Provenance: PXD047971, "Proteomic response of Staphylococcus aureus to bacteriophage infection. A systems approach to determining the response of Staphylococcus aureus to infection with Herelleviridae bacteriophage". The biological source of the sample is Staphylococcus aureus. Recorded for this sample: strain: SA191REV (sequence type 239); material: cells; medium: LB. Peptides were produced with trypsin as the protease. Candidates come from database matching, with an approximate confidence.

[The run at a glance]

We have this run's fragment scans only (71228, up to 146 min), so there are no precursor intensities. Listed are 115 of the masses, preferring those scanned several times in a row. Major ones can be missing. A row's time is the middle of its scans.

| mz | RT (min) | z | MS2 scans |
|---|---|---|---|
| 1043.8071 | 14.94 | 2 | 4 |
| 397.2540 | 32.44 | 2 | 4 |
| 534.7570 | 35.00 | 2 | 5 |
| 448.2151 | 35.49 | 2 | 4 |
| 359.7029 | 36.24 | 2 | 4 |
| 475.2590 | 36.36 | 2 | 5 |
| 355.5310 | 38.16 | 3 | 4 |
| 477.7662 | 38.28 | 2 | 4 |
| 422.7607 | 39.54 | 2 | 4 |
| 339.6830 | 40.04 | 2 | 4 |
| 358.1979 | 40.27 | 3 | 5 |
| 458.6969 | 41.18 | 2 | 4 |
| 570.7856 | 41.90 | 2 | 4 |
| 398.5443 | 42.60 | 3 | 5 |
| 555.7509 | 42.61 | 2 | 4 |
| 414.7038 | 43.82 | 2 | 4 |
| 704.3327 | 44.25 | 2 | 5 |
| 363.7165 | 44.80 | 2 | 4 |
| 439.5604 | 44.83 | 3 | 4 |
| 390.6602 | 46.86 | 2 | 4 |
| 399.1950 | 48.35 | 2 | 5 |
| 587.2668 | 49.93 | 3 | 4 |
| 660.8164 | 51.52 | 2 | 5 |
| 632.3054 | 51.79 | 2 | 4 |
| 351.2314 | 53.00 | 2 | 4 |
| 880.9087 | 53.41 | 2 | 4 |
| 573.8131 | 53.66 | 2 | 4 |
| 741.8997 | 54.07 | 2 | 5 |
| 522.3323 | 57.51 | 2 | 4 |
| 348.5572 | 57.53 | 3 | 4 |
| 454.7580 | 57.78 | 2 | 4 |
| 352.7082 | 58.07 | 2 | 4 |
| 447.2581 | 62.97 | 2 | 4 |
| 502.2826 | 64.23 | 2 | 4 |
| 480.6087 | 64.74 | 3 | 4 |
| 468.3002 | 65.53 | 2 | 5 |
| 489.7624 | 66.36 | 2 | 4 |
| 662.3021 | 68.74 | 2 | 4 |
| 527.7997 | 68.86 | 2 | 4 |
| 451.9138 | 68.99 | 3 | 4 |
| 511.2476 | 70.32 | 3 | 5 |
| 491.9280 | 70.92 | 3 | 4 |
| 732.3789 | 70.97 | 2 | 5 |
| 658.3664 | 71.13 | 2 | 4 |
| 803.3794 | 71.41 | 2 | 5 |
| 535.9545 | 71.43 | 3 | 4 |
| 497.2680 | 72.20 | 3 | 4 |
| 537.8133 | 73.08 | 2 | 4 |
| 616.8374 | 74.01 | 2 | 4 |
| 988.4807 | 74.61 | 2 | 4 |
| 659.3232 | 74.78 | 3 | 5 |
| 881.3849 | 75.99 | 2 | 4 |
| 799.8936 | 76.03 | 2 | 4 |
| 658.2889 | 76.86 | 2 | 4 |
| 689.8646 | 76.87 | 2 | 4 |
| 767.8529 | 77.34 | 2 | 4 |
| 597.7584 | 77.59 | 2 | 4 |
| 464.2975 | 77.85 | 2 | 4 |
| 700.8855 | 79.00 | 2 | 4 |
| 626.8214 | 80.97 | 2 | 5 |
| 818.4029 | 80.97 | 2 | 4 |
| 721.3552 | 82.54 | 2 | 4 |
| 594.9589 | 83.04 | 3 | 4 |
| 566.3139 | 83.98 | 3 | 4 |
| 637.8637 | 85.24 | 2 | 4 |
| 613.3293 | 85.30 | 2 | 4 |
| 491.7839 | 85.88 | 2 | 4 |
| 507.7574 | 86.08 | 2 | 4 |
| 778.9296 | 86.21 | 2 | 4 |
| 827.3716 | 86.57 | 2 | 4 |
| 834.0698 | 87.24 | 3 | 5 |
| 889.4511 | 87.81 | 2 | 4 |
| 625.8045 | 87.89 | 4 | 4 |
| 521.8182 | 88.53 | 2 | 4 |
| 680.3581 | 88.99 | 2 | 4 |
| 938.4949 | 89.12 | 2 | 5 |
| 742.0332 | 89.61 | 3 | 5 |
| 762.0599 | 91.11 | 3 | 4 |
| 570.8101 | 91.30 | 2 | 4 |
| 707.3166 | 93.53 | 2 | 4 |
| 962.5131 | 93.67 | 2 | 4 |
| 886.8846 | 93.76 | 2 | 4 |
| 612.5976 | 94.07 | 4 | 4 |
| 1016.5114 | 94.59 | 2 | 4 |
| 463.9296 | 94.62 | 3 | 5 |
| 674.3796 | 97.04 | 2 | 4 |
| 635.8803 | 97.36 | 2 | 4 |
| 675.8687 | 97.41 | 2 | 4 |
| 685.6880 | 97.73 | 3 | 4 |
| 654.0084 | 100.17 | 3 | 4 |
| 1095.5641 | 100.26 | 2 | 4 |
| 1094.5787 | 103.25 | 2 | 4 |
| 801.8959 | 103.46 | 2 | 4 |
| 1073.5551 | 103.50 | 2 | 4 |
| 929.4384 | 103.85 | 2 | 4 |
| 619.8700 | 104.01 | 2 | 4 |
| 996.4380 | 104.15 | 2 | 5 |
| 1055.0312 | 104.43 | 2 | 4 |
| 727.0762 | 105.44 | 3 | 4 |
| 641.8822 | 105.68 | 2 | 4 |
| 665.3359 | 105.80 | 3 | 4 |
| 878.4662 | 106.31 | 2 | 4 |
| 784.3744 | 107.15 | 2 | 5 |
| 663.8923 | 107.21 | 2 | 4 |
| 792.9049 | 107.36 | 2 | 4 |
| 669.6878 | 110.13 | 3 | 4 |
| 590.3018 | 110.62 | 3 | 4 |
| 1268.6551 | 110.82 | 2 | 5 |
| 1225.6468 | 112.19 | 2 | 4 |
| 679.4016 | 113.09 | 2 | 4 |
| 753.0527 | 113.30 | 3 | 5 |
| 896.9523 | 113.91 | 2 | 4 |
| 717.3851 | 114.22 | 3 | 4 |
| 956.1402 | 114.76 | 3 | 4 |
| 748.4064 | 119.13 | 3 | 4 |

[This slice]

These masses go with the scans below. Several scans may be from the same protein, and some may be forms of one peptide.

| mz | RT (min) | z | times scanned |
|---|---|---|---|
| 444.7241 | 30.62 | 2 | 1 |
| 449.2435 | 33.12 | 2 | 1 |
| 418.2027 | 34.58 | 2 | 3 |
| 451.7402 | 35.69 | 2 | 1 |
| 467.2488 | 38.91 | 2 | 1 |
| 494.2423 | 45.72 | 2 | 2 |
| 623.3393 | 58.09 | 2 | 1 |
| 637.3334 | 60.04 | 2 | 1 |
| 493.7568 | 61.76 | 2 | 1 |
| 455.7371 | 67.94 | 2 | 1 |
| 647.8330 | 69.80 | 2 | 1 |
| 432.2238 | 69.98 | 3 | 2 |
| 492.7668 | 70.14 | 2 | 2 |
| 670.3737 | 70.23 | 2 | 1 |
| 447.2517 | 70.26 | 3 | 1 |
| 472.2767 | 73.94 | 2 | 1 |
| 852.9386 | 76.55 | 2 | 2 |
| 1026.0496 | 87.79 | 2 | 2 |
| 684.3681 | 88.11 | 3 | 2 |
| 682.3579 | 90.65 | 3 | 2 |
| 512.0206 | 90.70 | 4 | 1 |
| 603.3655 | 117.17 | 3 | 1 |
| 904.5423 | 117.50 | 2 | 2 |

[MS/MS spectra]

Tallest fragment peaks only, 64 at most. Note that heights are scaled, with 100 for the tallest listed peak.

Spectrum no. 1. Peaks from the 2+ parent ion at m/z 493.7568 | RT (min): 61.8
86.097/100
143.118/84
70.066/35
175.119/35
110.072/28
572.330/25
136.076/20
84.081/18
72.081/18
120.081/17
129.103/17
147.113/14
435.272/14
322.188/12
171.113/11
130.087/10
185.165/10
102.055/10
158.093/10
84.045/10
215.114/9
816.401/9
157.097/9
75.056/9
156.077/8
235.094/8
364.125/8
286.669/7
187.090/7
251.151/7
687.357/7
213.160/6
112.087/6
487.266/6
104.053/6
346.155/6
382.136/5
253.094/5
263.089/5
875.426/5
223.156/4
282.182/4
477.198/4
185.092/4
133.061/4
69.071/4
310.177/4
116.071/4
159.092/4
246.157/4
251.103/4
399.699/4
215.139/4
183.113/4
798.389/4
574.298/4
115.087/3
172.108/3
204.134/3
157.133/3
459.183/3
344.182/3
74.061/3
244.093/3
Ions assigned: 175.119 y1 +R; 322.188 y2 +F; 435.272 y3 +L; 572.330 y4 +H; 286.669 y4++; 687.357 y5 +D; 344.182 y5++; 816.401 y6 +E; 171.113 b2 +GI; 158.093 y1-NH3; 798.389 y6-H2O; 399.699 y6-H2O++; 143.118 a2; 223.156 internal HL-CO; 251.151 internal HL; 253.094 internal DH; 364.125 internal EDH-H2O; 382.136 internal EDH; 84.045 immonium E-H2O; 86.097 immonium L/I; 102.055 immonium E; 110.072 immonium H; 112.087 immonium R-NH3; 120.081 immonium F
Potential peptides:
* GIEDHLFR, confident
Source protein: Sensor protein VraS (vraS, Q7A2Q0)

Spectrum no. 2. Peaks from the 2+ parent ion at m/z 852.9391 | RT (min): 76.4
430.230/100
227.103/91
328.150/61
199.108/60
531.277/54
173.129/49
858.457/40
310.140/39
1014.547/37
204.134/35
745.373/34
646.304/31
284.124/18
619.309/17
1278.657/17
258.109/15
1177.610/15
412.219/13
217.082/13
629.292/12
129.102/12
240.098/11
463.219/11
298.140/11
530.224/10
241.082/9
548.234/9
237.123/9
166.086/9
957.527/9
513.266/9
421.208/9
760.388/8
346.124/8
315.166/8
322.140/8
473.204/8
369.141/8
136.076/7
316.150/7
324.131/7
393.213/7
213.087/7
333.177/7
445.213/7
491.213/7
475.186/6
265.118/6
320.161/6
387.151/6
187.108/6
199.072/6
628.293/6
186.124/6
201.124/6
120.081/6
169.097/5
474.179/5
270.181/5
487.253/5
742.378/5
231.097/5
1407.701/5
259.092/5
Ions assigned: 204.134 y2 +GK; 333.177 y3 +E; 430.230 y4 +P; 531.277 y5 +T; 646.304 y6 +D; 745.373 y7 +V; 858.457 y8 +I; 957.527 y9 +V; 1014.547 y10 +G; 1177.610 y11 +Y; 1278.657 y12 +T; 1407.701 y13 +E; 201.124 b2 +SI; 129.102 y1-H2O; 186.124 y2-H2O; 187.108 y2-NH3; 315.166 y3-H2O; 316.150 y3-NH3; 412.219 y4-H2O; 513.266 y5-H2O; 628.293 y6-H2O; 173.129 a2; 270.181 a3; 199.072 internal DT-H2O; 199.108 internal TP; 213.087 internal ET-H2O; 217.082 internal DT; 227.103 internal PE; 231.097 internal ET; 237.123 internal TY-CO; 265.118 internal TY; 284.124 internal PEG; 310.140 internal PET-H2O; 320.161 internal YGV; 322.140 internal TYG; 328.150 internal PET; 421.208 internal TYGV; 491.213 internal PETY; 548.234 internal PETYG; 136.076 immonium Y
Potential peptides:
* SIPETYGVIVDTPEGK, confident
Source protein: Ribonuclease J 1 (rnj1, Q99V09)

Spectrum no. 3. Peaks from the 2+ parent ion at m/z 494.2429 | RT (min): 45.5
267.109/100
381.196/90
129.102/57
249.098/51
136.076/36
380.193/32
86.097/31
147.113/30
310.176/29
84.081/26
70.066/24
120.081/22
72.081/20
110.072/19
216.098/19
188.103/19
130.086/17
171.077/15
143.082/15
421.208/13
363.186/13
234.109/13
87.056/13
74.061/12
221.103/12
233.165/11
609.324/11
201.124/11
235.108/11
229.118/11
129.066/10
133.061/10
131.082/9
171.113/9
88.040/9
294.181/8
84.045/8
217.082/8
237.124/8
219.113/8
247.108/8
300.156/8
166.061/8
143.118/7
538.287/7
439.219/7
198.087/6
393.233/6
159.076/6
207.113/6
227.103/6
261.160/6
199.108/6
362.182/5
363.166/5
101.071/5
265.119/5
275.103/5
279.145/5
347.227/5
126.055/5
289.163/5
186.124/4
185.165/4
Ions assigned: 147.113 y1 +K; 310.176 y2 +Y; 439.219 y3 +E; 538.287 y4 +V; 609.324 y5 +A; 216.098 b2 +NT; 129.102 y1-H2O; 130.086 y1-NH3; 421.208 y3-H2O; 198.087 b2-H2O; 87.056 a1; 188.103 a2; 300.156 internal AVE; 72.081 immonium V; 74.061 immonium T; 84.045 immonium E-H2O; 84.081 immonium K-NH3; 136.076 immonium Y
Potential peptides:
* NTYAVEYK, confident
Source protein: Ribonuclease J 1 (rnj1, Q99V09)

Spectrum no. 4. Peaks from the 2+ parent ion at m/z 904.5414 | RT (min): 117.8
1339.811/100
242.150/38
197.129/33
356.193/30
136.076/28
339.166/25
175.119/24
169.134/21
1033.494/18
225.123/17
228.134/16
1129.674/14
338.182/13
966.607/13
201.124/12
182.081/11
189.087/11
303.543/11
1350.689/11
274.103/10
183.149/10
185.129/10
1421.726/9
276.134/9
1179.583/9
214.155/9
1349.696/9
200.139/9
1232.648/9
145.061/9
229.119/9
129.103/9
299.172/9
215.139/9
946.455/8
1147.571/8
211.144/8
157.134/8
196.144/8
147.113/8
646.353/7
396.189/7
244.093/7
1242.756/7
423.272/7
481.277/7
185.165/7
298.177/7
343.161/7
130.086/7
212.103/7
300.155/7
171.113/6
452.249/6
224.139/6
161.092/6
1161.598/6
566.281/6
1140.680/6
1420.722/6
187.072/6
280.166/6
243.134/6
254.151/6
Ions assigned: 175.119 y1 +R; 966.607 y10; 1129.674 y11 +Y; 1242.756 y12 +I; 1339.811 y13 +P; 242.150 b2 +QL; 356.193 b3 +N; 224.139 b2-H2O; 225.123 b2-NH3; 338.182 b3-H2O; 339.166 b3-NH3; 452.249 b4-NH3; 214.155 a2; 157.134 internal LA-CO; 171.113 internal LG; 183.149 internal IP-CO; 185.129 internal LA; 200.139 internal LN-CO; 211.144 internal IP; 212.103 internal GGP; 228.134 internal LN; 136.076 immonium Y
Potential peptides:
* QLNIPIYGGPLALGLIR, fairly confident
Source protein: Ribonuclease J 1 (rnj1, Q99V09)

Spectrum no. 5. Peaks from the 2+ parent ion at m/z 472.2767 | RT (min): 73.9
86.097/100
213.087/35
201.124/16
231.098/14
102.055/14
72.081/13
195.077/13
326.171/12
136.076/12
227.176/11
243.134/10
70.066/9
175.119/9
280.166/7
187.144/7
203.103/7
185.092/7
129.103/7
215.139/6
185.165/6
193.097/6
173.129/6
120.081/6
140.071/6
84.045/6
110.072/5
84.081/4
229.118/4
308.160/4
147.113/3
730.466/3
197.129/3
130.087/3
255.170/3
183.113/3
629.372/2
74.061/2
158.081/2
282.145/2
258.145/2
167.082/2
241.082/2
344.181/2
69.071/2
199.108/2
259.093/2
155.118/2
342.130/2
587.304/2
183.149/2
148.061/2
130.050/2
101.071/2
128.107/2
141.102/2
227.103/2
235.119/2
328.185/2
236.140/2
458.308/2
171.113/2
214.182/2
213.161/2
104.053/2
Ions assigned: no ion series assigned
Potential peptides: unknown

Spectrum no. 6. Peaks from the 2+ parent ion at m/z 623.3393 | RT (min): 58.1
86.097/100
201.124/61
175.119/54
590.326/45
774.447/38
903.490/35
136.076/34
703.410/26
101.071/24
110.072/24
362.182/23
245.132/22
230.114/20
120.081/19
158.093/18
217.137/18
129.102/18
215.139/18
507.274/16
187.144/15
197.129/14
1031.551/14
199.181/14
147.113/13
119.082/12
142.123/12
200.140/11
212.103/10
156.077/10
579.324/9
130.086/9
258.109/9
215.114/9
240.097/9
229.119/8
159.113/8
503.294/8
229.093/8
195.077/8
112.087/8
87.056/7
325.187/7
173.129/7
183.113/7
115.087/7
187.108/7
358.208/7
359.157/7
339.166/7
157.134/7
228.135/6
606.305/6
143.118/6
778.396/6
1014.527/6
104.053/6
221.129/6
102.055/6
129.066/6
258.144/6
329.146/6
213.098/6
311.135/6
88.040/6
Ions assigned: 175.119 y1 +R; 503.294 y4 +NTL; 590.326 y5 +S; 703.410 y6 +I; 774.447 y7 +A; 903.490 y8 +E; 1031.551 y9 +Q; 215.139 b2 +IT; 158.093 y1-NH3; 1014.527 y9-NH3; 507.274 y9-H2O++; 197.129 b2-H2O; 325.187 b3-H2O; 187.144 a2; 173.129 internal IS-CO; 183.113 internal IS-H2O; 201.124 internal IS; 212.103 internal TQ-H2O; 230.114 internal TQ; 240.097 internal QE-H2O; 258.109 internal QE; 311.135 internal QEA-H2O; 329.146 internal QEA; 359.157 internal TQE; 86.097 immonium L/I; 87.056 immonium N; 101.071 immonium Q; 102.055 immonium E; 112.087 immonium R-NH3
Potential peptides:
* ITQEAISNTLR, fairly confident
Source protein: Sensor protein VraS (vraS, Q7A2Q0)

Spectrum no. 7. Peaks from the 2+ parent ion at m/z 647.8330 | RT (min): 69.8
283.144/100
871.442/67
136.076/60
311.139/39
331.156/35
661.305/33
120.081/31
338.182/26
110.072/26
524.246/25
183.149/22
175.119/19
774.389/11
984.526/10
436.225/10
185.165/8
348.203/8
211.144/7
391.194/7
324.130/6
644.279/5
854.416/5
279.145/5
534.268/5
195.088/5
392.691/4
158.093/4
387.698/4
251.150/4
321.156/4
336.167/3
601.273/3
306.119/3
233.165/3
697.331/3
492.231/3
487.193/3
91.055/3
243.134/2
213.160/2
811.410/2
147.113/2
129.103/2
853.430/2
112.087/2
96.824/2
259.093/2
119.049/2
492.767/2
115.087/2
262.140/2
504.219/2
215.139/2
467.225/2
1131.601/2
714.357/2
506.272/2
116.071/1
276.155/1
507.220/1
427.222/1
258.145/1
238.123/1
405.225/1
Ions assigned: 175.119 y1 +R; 338.182 y2 +Y; 467.225 y3 +E; 524.246 y4 +G; 661.305 y5 +H; 331.156 y5++; 774.389 y6 +I; 387.698 y6++; 871.442 y7 +P; 436.225 y7++; 984.526 y8 +L; 492.767 y8++; 1131.601 y9 +F; 311.139 b2 +YF; 158.093 y1-NH3; 321.156 y2-NH3; 507.220 y4-NH3; 644.279 y5-NH3; 853.430 y7-H2O; 854.416 y7-NH3; 427.222 y7-H2O++; 283.144 a2; 183.149 internal LP-CO; 195.088 internal HG; 211.144 internal LP; 251.150 internal IH; 306.119 internal HGE-H2O; 324.130 internal HGE; 348.203 internal PIH; 405.225 internal PIHG; 487.193 internal HGEY; 534.268 internal PIHGE; 697.331 internal PIHGEY; 110.072 immonium H; 112.087 immonium R-NH3; 120.081 immonium F; 136.076 immonium Y
Potential peptides:
* YFLPIHGEYR, confident
Source protein: Ribonuclease J 1 (rnj1, Q99V09)

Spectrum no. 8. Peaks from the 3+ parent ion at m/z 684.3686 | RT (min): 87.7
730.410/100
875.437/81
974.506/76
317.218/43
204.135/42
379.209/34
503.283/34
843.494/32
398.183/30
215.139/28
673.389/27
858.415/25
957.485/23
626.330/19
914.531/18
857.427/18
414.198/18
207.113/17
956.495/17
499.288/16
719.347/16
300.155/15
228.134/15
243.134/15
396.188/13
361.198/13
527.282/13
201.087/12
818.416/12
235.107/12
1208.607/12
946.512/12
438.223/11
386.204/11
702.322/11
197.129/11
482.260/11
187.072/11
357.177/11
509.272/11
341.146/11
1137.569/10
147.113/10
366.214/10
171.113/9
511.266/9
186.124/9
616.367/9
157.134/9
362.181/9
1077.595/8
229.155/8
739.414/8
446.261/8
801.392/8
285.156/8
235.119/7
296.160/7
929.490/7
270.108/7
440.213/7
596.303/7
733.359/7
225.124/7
Ions assigned: 147.113 y1 +K; 204.135 y2 +G; 317.218 y3 +I; 446.261 y4 +E; 503.283 y5 +G; 616.367 y6 +L; 673.389 y7 +G; 730.410 y8 +G; 843.494 y9 +L; 914.531 y10 +A; 1077.595 y11 +Y; 379.209 b3 +QLH; 719.347 b6 +PNE; 818.416 b7 +V; 875.437 b8 +G; 438.223 b8++; 974.506 b9 +V; 1137.569 b10 +Y; 1208.607 b11 +A; 186.124 y2-H2O; 225.124 b2-NH3; 361.198 b3-H2O; 362.181 b3-NH3; 702.322 b6-NH3; 801.392 b7-NH3; 857.427 b8-H2O; 858.415 b8-NH3; 956.495 b9-H2O; 957.485 b9-NH3; 946.512 a9; 171.113 internal LG; 187.072 internal GE; 207.113 internal YA-CO; 215.139 internal EI-CO; 228.134 internal LGG; 235.107 internal YA; 235.119 internal HP; 243.134 internal EI; 285.156 internal GGLG; 300.155 internal LGE; 341.146 internal PNE; 357.177 internal GLGE; 440.213 internal PNEV; 596.303 internal PNEVGV
Potential peptides:
* QLHPNEVGVYALGGLGEIGK, confident
Source protein: Ribonuclease J 1 (rnj1, Q99V09)

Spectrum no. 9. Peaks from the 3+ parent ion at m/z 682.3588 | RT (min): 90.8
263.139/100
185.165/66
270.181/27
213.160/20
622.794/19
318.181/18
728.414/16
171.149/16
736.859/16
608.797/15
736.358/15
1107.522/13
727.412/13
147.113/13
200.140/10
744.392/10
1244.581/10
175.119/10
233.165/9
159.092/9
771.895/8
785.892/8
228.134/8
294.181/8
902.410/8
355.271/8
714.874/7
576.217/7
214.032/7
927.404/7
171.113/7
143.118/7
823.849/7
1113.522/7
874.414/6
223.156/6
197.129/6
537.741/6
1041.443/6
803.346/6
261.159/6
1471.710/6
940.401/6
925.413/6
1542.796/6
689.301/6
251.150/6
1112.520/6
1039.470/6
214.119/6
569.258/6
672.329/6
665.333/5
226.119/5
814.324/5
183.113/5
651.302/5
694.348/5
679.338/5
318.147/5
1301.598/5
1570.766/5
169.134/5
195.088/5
Ions assigned: 263.139 y2 +PF; 1107.522 y10; 1301.598 y12 +HG; 651.302 y12++; 213.160 b2 +IV; 270.181 b3 +G; 185.165 a2; 214.119 internal GGV; 228.134 internal IGG; 318.181 internal GLF
Potential peptides:
* IVGLFITHGHEDHIGGVPF, leaning
Source protein: Ribonuclease J 1 (rnj1, Q99V09), if the peptide is right

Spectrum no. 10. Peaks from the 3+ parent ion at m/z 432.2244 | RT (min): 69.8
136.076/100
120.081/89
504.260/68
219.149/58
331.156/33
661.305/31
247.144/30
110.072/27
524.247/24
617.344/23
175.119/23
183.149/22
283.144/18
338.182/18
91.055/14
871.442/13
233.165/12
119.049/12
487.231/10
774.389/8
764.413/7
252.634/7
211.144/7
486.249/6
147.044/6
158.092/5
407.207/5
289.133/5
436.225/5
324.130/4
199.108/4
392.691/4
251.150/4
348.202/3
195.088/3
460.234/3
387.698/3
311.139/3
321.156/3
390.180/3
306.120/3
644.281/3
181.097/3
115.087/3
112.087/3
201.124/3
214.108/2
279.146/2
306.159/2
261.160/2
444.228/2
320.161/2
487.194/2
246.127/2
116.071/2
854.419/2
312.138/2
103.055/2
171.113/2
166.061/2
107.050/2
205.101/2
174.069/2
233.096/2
The same neutral mass as scan 7, at another charge and at about the same time. The peaks in common include that scan's y2, y4, y5, y5++, y6, y6++, y7 and y7++.
Ions assigned: 175.119 y1 +R; 338.182 y2 +Y; 524.247 y4 +GE; 661.305 y5 +H; 331.156 y5++; 774.389 y6 +I; 387.698 y6++; 871.442 y7 +P; 436.225 y7++; 311.139 b2 +YF; 158.092 y1-NH3; 321.156 y2-NH3; 644.281 y5-NH3; 854.419 y7-NH3; 283.144 a2; 183.149 internal LP-CO; 195.088 internal HG; 211.144 internal LP; 233.165 internal FL-CO; 251.150 internal IH; 261.160 internal FL; 306.120 internal HGE-H2O; 324.130 internal HGE; 348.202 internal PIH; 487.194 internal HGEY; 110.072 immonium H; 112.087 immonium R-NH3; 120.081 immonium F; 136.076 immonium Y
Potential peptides:
* YFLPIHGEYR, confident
Source protein: Ribonuclease J 1 (rnj1, Q99V09)
Probable second peptide in the scan: VFIPTMR (2+, m/z 432.24): 247.144 b2; 306.159 y2; 407.207 y3; 504.260 y4; 617.344 y5; 764.413 y6

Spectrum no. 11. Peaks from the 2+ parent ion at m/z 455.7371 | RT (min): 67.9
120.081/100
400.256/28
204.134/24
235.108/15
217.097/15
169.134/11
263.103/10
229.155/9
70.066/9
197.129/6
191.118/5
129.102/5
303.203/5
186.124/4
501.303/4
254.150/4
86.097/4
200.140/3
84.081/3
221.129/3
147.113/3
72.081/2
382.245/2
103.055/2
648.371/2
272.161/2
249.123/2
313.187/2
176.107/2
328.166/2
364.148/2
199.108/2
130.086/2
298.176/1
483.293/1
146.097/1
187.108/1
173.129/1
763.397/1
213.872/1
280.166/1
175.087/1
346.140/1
Ions assigned: 147.113 y1 +K; 204.134 y2 +G; 303.203 y3 +V; 400.256 y4 +P; 501.303 y5 +T; 648.371 y6 +F; 763.397 y7 +D; 263.103 b2 +FD; 129.102 y1-H2O; 130.086 y1-NH3; 186.124 y2-H2O; 187.108 y2-NH3; 382.245 y4-H2O; 483.293 y5-H2O; 235.108 a2; 169.134 internal PV-CO; 197.129 internal PV; 199.108 internal TP; 221.129 internal FT-CO; 249.123 internal FT; 254.150 internal PVG; 280.166 internal TPV-H2O; 298.176 internal TPV; 346.140 internal DFT-H2O; 364.148 internal DFT; 70.066 immonium P; 72.081 immonium V; 84.081 immonium K-NH3; 120.081 immonium F
Potential peptides:
* FDFTPVGK, confident
Source protein: Ribonuclease J 1 (rnj1, Q99V09)

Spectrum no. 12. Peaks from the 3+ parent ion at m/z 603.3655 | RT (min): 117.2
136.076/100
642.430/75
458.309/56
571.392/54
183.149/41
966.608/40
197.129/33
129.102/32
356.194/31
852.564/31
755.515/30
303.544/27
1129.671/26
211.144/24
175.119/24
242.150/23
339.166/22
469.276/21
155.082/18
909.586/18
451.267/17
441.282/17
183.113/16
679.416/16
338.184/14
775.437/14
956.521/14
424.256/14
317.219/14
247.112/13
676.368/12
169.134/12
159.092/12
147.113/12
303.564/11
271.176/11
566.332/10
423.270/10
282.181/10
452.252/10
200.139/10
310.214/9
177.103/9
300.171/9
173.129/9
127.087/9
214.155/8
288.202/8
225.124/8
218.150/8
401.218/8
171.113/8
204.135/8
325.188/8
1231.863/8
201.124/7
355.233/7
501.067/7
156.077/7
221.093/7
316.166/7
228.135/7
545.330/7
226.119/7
Same neutral mass as scan 4, at another charge. Shared peaks include that scan's b2, b3, y1, y10 and y11.
Ions assigned: 175.119 y1 +R; 288.202 y2 +I; 458.309 y4 +GL; 571.392 y5 +L; 642.430 y6 +A; 755.515 y7 +L; 852.564 y8 +P; 909.586 y9 +G; 966.608 y10 +G; 1129.671 y11 +Y; 242.150 b2 +QL; 356.194 b3 +N; 469.276 b4 +I; 566.332 b5 +P; 679.416 b6 +I; 956.521 b9 +YGG; 271.176 y2-NH3; 441.282 y4-NH3; 225.124 b2-NH3; 338.184 b3-H2O; 339.166 b3-NH3; 451.267 b4-H2O; 452.252 b4-NH3; 214.155 a2; 127.087 internal GP-CO; 155.082 internal GP; 171.113 internal LG; 183.149 internal IP-CO; 200.139 internal LN-CO; 211.144 internal IP; 221.093 internal YG; 228.135 internal LN; 282.181 internal PLA; 325.188 internal NIP; 355.233 internal LALG; 136.076 immonium Y
Potential peptides:
* QLNIPIYGGPLALGLIR, confident
Source protein: Ribonuclease J 1 (rnj1, Q99V09)

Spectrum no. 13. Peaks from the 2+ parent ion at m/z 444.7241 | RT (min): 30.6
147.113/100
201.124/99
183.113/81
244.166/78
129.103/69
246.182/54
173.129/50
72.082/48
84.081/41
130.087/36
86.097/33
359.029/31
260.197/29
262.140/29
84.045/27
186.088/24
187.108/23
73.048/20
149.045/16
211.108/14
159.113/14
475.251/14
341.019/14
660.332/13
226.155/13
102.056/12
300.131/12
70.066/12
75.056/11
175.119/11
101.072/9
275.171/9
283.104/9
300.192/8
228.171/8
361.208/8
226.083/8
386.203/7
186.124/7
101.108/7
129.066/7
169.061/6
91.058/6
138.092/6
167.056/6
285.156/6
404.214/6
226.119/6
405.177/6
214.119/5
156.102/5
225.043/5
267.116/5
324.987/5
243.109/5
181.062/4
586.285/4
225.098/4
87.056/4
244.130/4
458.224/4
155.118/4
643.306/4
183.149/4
Ions assigned: 147.113 y1 +K; 262.140 y2 +D; 361.208 y3 +V; 475.251 y4 +N; 660.332 y6 +GQ; 129.103 y1-H2O; 130.087 y1-NH3; 244.130 y2-H2O; 458.224 y4-NH3; 586.285 y5-NH3; 643.306 y6-NH3; 211.108 b2-H2O; 102.056 a1; 201.124 a2; 285.156 internal VGQ; 300.131 internal GQN; 72.082 immonium V; 84.045 immonium E-H2O; 84.081 immonium K-NH3; 87.056 immonium N; 101.072 immonium Q; 101.108 immonium K
Potential peptides:
* EVGQNVDK, confident
Source protein: Ribonuclease J 1 (rnj1, Q99V09)

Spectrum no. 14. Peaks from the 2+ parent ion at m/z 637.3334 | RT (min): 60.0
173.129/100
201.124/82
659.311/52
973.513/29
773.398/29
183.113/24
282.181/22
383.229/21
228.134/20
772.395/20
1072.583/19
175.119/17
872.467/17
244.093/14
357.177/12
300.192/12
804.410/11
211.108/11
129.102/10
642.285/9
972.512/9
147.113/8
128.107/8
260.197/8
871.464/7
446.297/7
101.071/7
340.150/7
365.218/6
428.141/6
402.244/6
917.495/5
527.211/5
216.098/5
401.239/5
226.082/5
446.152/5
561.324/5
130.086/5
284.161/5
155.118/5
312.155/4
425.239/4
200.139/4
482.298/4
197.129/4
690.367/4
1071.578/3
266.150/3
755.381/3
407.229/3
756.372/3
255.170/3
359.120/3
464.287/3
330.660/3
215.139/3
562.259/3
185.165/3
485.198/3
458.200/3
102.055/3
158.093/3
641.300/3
Ions assigned: 147.113 y1 +K; 260.197 y2 +I; 446.297 y4 +SV; 561.324 y5 +D; 690.367 y6 +E; 804.410 y7 +N; 917.495 y8 +I; 228.134 b2 +LN; 357.177 b3 +E; 129.102 y1-H2O; 130.086 y1-NH3; 211.108 b2-NH3; 340.150 b3-NH3; 200.139 a2; 102.055 immonium E
Potential peptides:
* LNEINEDSVIK, fairly confident
Source protein: Ribonuclease J 1 (rnj1, Q99V09)
Probable second peptide in the scan: TVVTVLPSNGER (2+, m/z 636.35): 175.119 y1; 201.124 b2; 300.192 b3; 401.239 b4; 562.259 y5; 659.311 y6; 772.395 y7; 871.464 y8; 972.512 y9; 1071.578 y10

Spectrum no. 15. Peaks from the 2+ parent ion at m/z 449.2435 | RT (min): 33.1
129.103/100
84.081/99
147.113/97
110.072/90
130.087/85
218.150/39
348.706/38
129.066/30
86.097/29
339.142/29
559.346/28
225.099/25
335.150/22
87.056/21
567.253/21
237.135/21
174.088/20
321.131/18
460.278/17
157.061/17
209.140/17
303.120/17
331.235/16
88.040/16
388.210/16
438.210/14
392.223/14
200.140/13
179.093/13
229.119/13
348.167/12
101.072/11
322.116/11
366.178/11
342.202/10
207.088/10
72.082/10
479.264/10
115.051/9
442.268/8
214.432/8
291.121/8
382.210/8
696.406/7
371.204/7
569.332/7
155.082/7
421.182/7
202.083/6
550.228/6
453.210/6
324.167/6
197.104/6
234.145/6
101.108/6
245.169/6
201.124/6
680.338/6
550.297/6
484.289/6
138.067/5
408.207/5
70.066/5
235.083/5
Ions assigned: 147.113 y1 +K; 234.145 y2 +S; 371.204 y3 +H; 484.289 y4 +I; 129.066 b2 +AG; 129.103 y1-H2O; 130.087 y1-NH3; 101.072 a2; 72.082 immonium V; 84.081 immonium K-NH3; 86.097 immonium L/I; 88.040 immonium D; 101.108 immonium K; 110.072 immonium H
Potential peptides:
* AGADVIHSK, confident
Source protein: Ribonuclease J 1 (rnj1, Q99V09)

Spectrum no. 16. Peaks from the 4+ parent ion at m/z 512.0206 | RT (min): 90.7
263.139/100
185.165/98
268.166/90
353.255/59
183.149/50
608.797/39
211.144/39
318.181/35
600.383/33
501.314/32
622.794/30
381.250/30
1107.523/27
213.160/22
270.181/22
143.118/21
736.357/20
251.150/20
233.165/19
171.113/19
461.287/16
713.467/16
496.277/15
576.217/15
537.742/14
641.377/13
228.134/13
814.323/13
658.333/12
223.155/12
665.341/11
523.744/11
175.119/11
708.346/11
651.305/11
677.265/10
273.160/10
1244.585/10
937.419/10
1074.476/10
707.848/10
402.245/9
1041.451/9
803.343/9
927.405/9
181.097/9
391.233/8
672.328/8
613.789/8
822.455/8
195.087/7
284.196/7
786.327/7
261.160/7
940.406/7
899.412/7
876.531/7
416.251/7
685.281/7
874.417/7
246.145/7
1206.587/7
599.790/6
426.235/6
Ions assigned: 263.139 y2 +PF; 1107.523 y10; 651.305 y12++ +HG; 213.160 b2 +IV; 270.181 b3 +G; 185.165 a2; 228.134 internal IGG; 318.181 internal GLF
Potential peptides:
* IVGLFITHGHEDHIGGVPF, leaning
Source protein: Ribonuclease J 1 (rnj1, Q99V09), if the peptide is right

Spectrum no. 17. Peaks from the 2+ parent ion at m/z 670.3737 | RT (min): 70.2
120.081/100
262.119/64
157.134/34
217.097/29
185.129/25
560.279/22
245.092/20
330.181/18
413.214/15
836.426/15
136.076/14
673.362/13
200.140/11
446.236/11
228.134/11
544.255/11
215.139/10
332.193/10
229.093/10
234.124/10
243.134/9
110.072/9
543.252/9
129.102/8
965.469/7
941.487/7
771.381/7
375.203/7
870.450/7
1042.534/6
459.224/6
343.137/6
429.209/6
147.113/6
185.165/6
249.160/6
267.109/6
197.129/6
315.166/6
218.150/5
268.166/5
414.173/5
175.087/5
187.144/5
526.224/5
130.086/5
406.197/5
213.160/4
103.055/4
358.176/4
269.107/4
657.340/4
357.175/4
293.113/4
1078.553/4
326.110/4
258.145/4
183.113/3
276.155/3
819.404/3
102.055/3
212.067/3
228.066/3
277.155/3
Ions assigned: 147.113 y1 +K; 276.155 y2 +E; 413.214 y3 +H; 544.255 y4 +M; 657.340 y5 +I; 771.381 y6 +N; 870.450 y7 +V; 941.487 y8 +A; 1042.534 y9 +T; 185.129 b2 +AI; 129.102 y1-H2O; 130.086 y1-NH3; 258.145 y2-H2O; 157.134 a2; 102.055 immonium E; 110.072 immonium H
Potential peptides:
* AILTAVNIMHEK, confident
Source protein: Cell division protein ZapA (zapA, A0A9N8IIR8)

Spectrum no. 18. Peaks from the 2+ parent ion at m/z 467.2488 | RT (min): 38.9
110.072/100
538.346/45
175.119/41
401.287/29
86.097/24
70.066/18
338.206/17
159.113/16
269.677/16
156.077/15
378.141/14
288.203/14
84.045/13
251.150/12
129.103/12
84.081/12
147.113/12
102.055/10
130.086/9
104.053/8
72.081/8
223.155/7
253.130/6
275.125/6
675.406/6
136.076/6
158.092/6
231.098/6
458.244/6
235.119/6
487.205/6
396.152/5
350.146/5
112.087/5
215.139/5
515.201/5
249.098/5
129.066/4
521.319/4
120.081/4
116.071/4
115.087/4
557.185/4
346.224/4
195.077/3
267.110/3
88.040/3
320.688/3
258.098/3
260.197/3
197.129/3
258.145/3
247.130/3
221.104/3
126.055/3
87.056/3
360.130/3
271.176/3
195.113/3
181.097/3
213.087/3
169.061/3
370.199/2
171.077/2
Ions assigned: 175.119 y1 +R; 288.203 y2 +L; 401.287 y3 +L; 538.346 y4 +H; 269.677 y4++; 675.406 y5 +H; 338.206 y5++; 396.152 b3 +EEH; 267.110 b4++ +H; 158.092 y1-NH3; 271.176 y2-NH3; 521.319 y4-NH3; 378.141 b3-H2O; 515.201 b4-H2O; 102.055 a1; 231.098 a2; 458.244 precursor-H2O++; 223.155 internal HL-CO; 247.130 internal HH-CO; 251.150 internal HL; 275.125 internal HH; 84.045 immonium E-H2O; 86.097 immonium L/I; 110.072 immonium H; 112.087 immonium R-NH3
Potential peptides:
* EEHHLLR, confident
Source protein: Ribonuclease J 1 (rnj1, Q99V09)

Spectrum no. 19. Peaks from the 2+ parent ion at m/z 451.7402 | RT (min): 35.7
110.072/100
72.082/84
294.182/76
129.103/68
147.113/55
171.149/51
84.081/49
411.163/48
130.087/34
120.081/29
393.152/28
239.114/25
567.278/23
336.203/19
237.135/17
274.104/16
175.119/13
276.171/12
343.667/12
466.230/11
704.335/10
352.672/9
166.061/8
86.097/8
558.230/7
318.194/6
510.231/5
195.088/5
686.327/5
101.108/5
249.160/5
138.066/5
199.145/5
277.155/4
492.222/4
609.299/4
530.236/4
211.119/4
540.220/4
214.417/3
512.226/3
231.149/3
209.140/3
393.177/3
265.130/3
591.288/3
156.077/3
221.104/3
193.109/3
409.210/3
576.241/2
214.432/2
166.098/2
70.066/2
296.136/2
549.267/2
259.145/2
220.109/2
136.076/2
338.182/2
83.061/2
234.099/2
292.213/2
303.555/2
Ions assigned: 147.113 y1 +K; 294.182 y2 +F; 409.210 y3 +D; 466.230 y4 +G; 567.278 y5 +T; 704.335 y6 +H; 352.672 y6++; 199.145 b2 +VV; 336.203 b3 +H; 609.299 b6 +TGD; 129.103 y1-H2O; 130.087 y1-NH3; 276.171 y2-H2O; 277.155 y2-NH3; 549.267 y5-H2O; 686.327 y6-H2O; 343.667 y6-H2O++; 318.194 b3-H2O; 591.288 b6-H2O; 171.149 a2; 209.140 internal VH-CO; 211.119 internal HT-CO; 221.104 internal HT-H2O; 237.135 internal VH; 239.114 internal HT; 274.104 internal TGD; 296.136 internal HTG; 338.182 internal VHT; 411.163 internal HTGD; 72.082 immonium V; 84.081 immonium K-NH3; 101.108 immonium K; 110.072 immonium H; 120.081 immonium F
Potential peptides:
* VVHTGDFK, confident
Source protein: Ribonuclease J 1 (rnj1, Q99V09)

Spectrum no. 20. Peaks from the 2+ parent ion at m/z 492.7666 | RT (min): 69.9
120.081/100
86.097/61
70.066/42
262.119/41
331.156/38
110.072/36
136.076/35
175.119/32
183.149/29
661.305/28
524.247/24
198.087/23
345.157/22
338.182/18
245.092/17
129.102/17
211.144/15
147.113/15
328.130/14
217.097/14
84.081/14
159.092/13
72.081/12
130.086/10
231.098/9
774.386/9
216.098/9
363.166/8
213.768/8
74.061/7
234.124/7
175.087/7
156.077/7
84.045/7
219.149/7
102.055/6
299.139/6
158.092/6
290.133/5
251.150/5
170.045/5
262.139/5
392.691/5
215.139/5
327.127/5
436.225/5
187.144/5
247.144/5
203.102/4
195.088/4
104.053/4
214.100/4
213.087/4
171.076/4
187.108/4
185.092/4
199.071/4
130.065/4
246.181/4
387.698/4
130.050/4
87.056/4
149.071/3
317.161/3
Relative to scan 10, the neutral mass is about 310.13 Da lighter. Shared peaks include scan 10's y1, y2, y4, y5, y5++, y6, y6++ and y7++.
Ions assigned: 175.119 y1 +R; 338.182 y2 +Y; 524.247 y4 +GE; 661.305 y5 +H; 331.156 y5++; 774.386 y6 +I; 387.698 y6++; 436.225 y7++ +P; 211.144 b2 +LP; 158.092 y1-NH3; 183.149 a2; 195.088 internal HG; 251.150 internal IH; 70.066 immonium P; 84.045 immonium E-H2O; 86.097 immonium L/I; 102.055 immonium E; 110.072 immonium H; 136.076 immonium Y
Potential peptides:
* LPIHGEYR, confident
Source protein: Ribonuclease J 1 (rnj1, Q99V09)

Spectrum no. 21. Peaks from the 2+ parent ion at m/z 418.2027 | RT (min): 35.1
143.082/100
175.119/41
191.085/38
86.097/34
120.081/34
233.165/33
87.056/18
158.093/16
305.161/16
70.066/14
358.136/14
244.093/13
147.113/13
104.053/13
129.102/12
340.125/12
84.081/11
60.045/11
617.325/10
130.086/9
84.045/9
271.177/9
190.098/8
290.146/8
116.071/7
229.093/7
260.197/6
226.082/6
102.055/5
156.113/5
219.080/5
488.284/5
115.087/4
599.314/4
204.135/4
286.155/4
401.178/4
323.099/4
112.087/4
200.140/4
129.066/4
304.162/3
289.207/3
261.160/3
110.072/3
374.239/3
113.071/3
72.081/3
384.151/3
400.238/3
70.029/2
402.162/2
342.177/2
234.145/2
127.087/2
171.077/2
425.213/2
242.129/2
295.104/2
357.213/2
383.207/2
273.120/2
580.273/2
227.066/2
Ions assigned: 147.113 y1 +K; 260.197 y2 +I; 374.239 y3 +N; 488.284 y4 +N; 617.325 y5 +E; 219.080 b2 +SM; 129.102 y1-H2O; 130.086 y1-NH3; 357.213 y3-NH3; 599.314 y5-H2O; 60.045 a1; 191.085 a2; 340.125 internal ENN-H2O; 342.177 internal NNI; 358.136 internal ENN; 84.045 immonium E-H2O; 84.081 immonium K-NH3; 86.097 immonium L/I; 87.056 immonium N; 102.055 immonium E; 104.053 immonium M
Potential peptides:
* SMENNIK, confident
Source protein: Ribonuclease J 1 (rnj1, Q99V09)

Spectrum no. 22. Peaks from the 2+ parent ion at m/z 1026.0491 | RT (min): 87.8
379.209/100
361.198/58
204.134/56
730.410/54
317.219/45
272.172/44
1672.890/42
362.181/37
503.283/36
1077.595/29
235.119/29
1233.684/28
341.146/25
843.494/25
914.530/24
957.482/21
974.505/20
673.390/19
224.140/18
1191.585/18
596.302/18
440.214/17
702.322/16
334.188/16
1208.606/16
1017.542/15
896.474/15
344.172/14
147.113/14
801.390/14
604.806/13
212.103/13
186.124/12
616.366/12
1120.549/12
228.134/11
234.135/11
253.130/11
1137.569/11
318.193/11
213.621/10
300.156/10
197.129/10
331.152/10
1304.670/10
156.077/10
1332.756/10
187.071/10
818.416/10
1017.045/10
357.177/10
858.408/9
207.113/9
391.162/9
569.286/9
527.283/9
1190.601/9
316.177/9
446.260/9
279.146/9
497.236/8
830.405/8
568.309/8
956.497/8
Same neutral mass as scan 8, in a different charge state and at about the same time. Shared peaks include scan 8's y4, y5, y6, y7, y8, y9, y10 and y11.
Ions assigned: 147.113 y1 +K; 204.134 y2 +G; 317.219 y3 +I; 446.260 y4 +E; 503.283 y5 +G; 616.366 y6 +L; 673.390 y7 +G; 730.410 y8 +G; 843.494 y9 +L; 914.530 y10 +A; 1077.595 y11 +Y; 1233.684 y13 +GV; 1332.756 y14 +V; 1672.890 y17 +PNE; 379.209 b3 +QLH; 818.416 b7; 974.505 b9 +GV; 1137.569 b10 +Y; 569.286 b10++; 1208.606 b11 +A; 604.806 b11++; 186.124 y2-H2O; 896.474 y18-H2O++; 224.140 b2-H2O; 361.198 b3-H2O; 362.181 b3-NH3; 702.322 b6-NH3; 801.390 b7-NH3; 858.408 b8-NH3; 956.497 b9-H2O; 957.482 b9-NH3; 1120.549 b10-NH3; 1190.601 b11-H2O; 1191.585 b11-NH3; 1304.670 b12-NH3; 1017.045 precursor-H2O++; 1017.542 precursor-NH3++; 187.071 internal GE; 212.103 internal PN; 228.134 internal LGG; 235.119 internal HP; 300.156 internal LGE; 341.146 internal PNE; 357.177 internal GLGE; 440.214 internal PNEV; 497.236 internal PNEVG; 596.302 internal PNEVGV
Potential peptides:
* QLHPNEVGVYALGGLGEIGK, confident
Source protein: Ribonuclease J 1 (rnj1, Q99V09)

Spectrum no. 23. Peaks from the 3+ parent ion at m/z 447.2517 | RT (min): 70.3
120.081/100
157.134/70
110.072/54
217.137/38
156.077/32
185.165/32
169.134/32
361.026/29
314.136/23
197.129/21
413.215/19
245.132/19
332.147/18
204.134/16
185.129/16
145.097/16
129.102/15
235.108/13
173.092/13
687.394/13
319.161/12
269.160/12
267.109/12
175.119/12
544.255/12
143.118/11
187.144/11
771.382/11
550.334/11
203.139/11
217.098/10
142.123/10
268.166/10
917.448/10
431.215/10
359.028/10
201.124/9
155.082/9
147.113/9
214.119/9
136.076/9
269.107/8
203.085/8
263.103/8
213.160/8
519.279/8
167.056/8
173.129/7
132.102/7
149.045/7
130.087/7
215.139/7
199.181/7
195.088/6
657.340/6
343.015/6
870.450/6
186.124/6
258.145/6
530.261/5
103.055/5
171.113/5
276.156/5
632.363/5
Same neutral mass as scan 17, in a different charge state and at about the same time. Recurring here: that scan's b2, y1, y2, y3, y4, y5, y6 and y7.
Ions assigned: 147.113 y1 +K; 276.156 y2 +E; 413.215 y3 +H; 544.255 y4 +M; 657.340 y5 +I; 771.382 y6 +N; 870.450 y7 +V; 185.129 b2 +AI; 129.102 y1-H2O; 130.087 y1-NH3; 258.145 y2-H2O; 157.134 a2; 110.072 immonium H
Potential peptides:
* AILTAVNIMHEK, confident
Source protein: Cell division protein ZapA (zapA, A0A9N8IIR8)

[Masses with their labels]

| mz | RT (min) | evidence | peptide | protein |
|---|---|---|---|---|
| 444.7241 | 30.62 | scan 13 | EVGQNVDK | rnj1 |
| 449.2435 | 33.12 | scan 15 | AGADVIHSK | rnj1 |
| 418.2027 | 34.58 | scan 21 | SMENNIK | rnj1 |
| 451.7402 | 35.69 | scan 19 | VVHTGDFK | rnj1 |
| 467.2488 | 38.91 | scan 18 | EEHHLLR | rnj1 |
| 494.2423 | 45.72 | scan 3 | NTYAVEYK | rnj1 |
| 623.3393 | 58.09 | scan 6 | ITQEAISNTLR | vraS |
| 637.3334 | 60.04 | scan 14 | LNEINEDSVIK | rnj1 |
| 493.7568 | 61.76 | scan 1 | GIEDHLFR | vraS |
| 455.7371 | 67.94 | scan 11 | FDFTPVGK | rnj1 |
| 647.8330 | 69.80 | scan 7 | YFLPIHGEYR | rnj1 |
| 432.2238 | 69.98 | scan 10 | YFLPIHGEYR | rnj1 |
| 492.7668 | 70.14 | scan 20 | LPIHGEYR | rnj1 |
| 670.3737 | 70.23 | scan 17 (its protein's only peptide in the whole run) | AILTAVNIMHEK | zapA (rests on one peptide) |
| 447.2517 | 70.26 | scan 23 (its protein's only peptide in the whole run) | AILTAVNIMHEK | zapA (rests on one peptide) |
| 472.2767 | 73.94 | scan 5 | not assigned | - |
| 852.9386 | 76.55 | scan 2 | SIPETYGVIVDTPEGK | rnj1 |
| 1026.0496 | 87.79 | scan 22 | QLHPNEVGVYALGGLGEIGK | rnj1 |
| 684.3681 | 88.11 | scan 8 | QLHPNEVGVYALGGLGEIGK | rnj1 |
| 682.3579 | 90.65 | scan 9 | IVGLFITHGHEDHIGGVPF (uncertain) | rnj1, if the peptide is right |
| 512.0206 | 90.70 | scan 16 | IVGLFITHGHEDHIGGVPF (uncertain) | rnj1, if the peptide is right |
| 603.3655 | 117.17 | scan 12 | QLNIPIYGGPLALGLIR | rnj1 |
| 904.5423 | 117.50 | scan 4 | QLNIPIYGGPLALGLIR | rnj1 |

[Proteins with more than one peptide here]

- Scans 1 and 6: 2 peptides of Sensor protein VraS (vraS, Q7A2Q0). These scans cover residues 248-266 of its 347 residues.
- Scans 2, 3, 4, 7, 8, 10, 11, 12, 13, 14, 15, 18, 19, 20, 21 and 22: 13 peptides of Ribonuclease J 1 (rnj1, Q99V09). These scans cover residues 3-30, 89-105, 109-115, 119-129, 143-174, 210-217, 258-264, 351-359 and 385-394 of its 565 residues. Scans 9 and 16 may belong here too.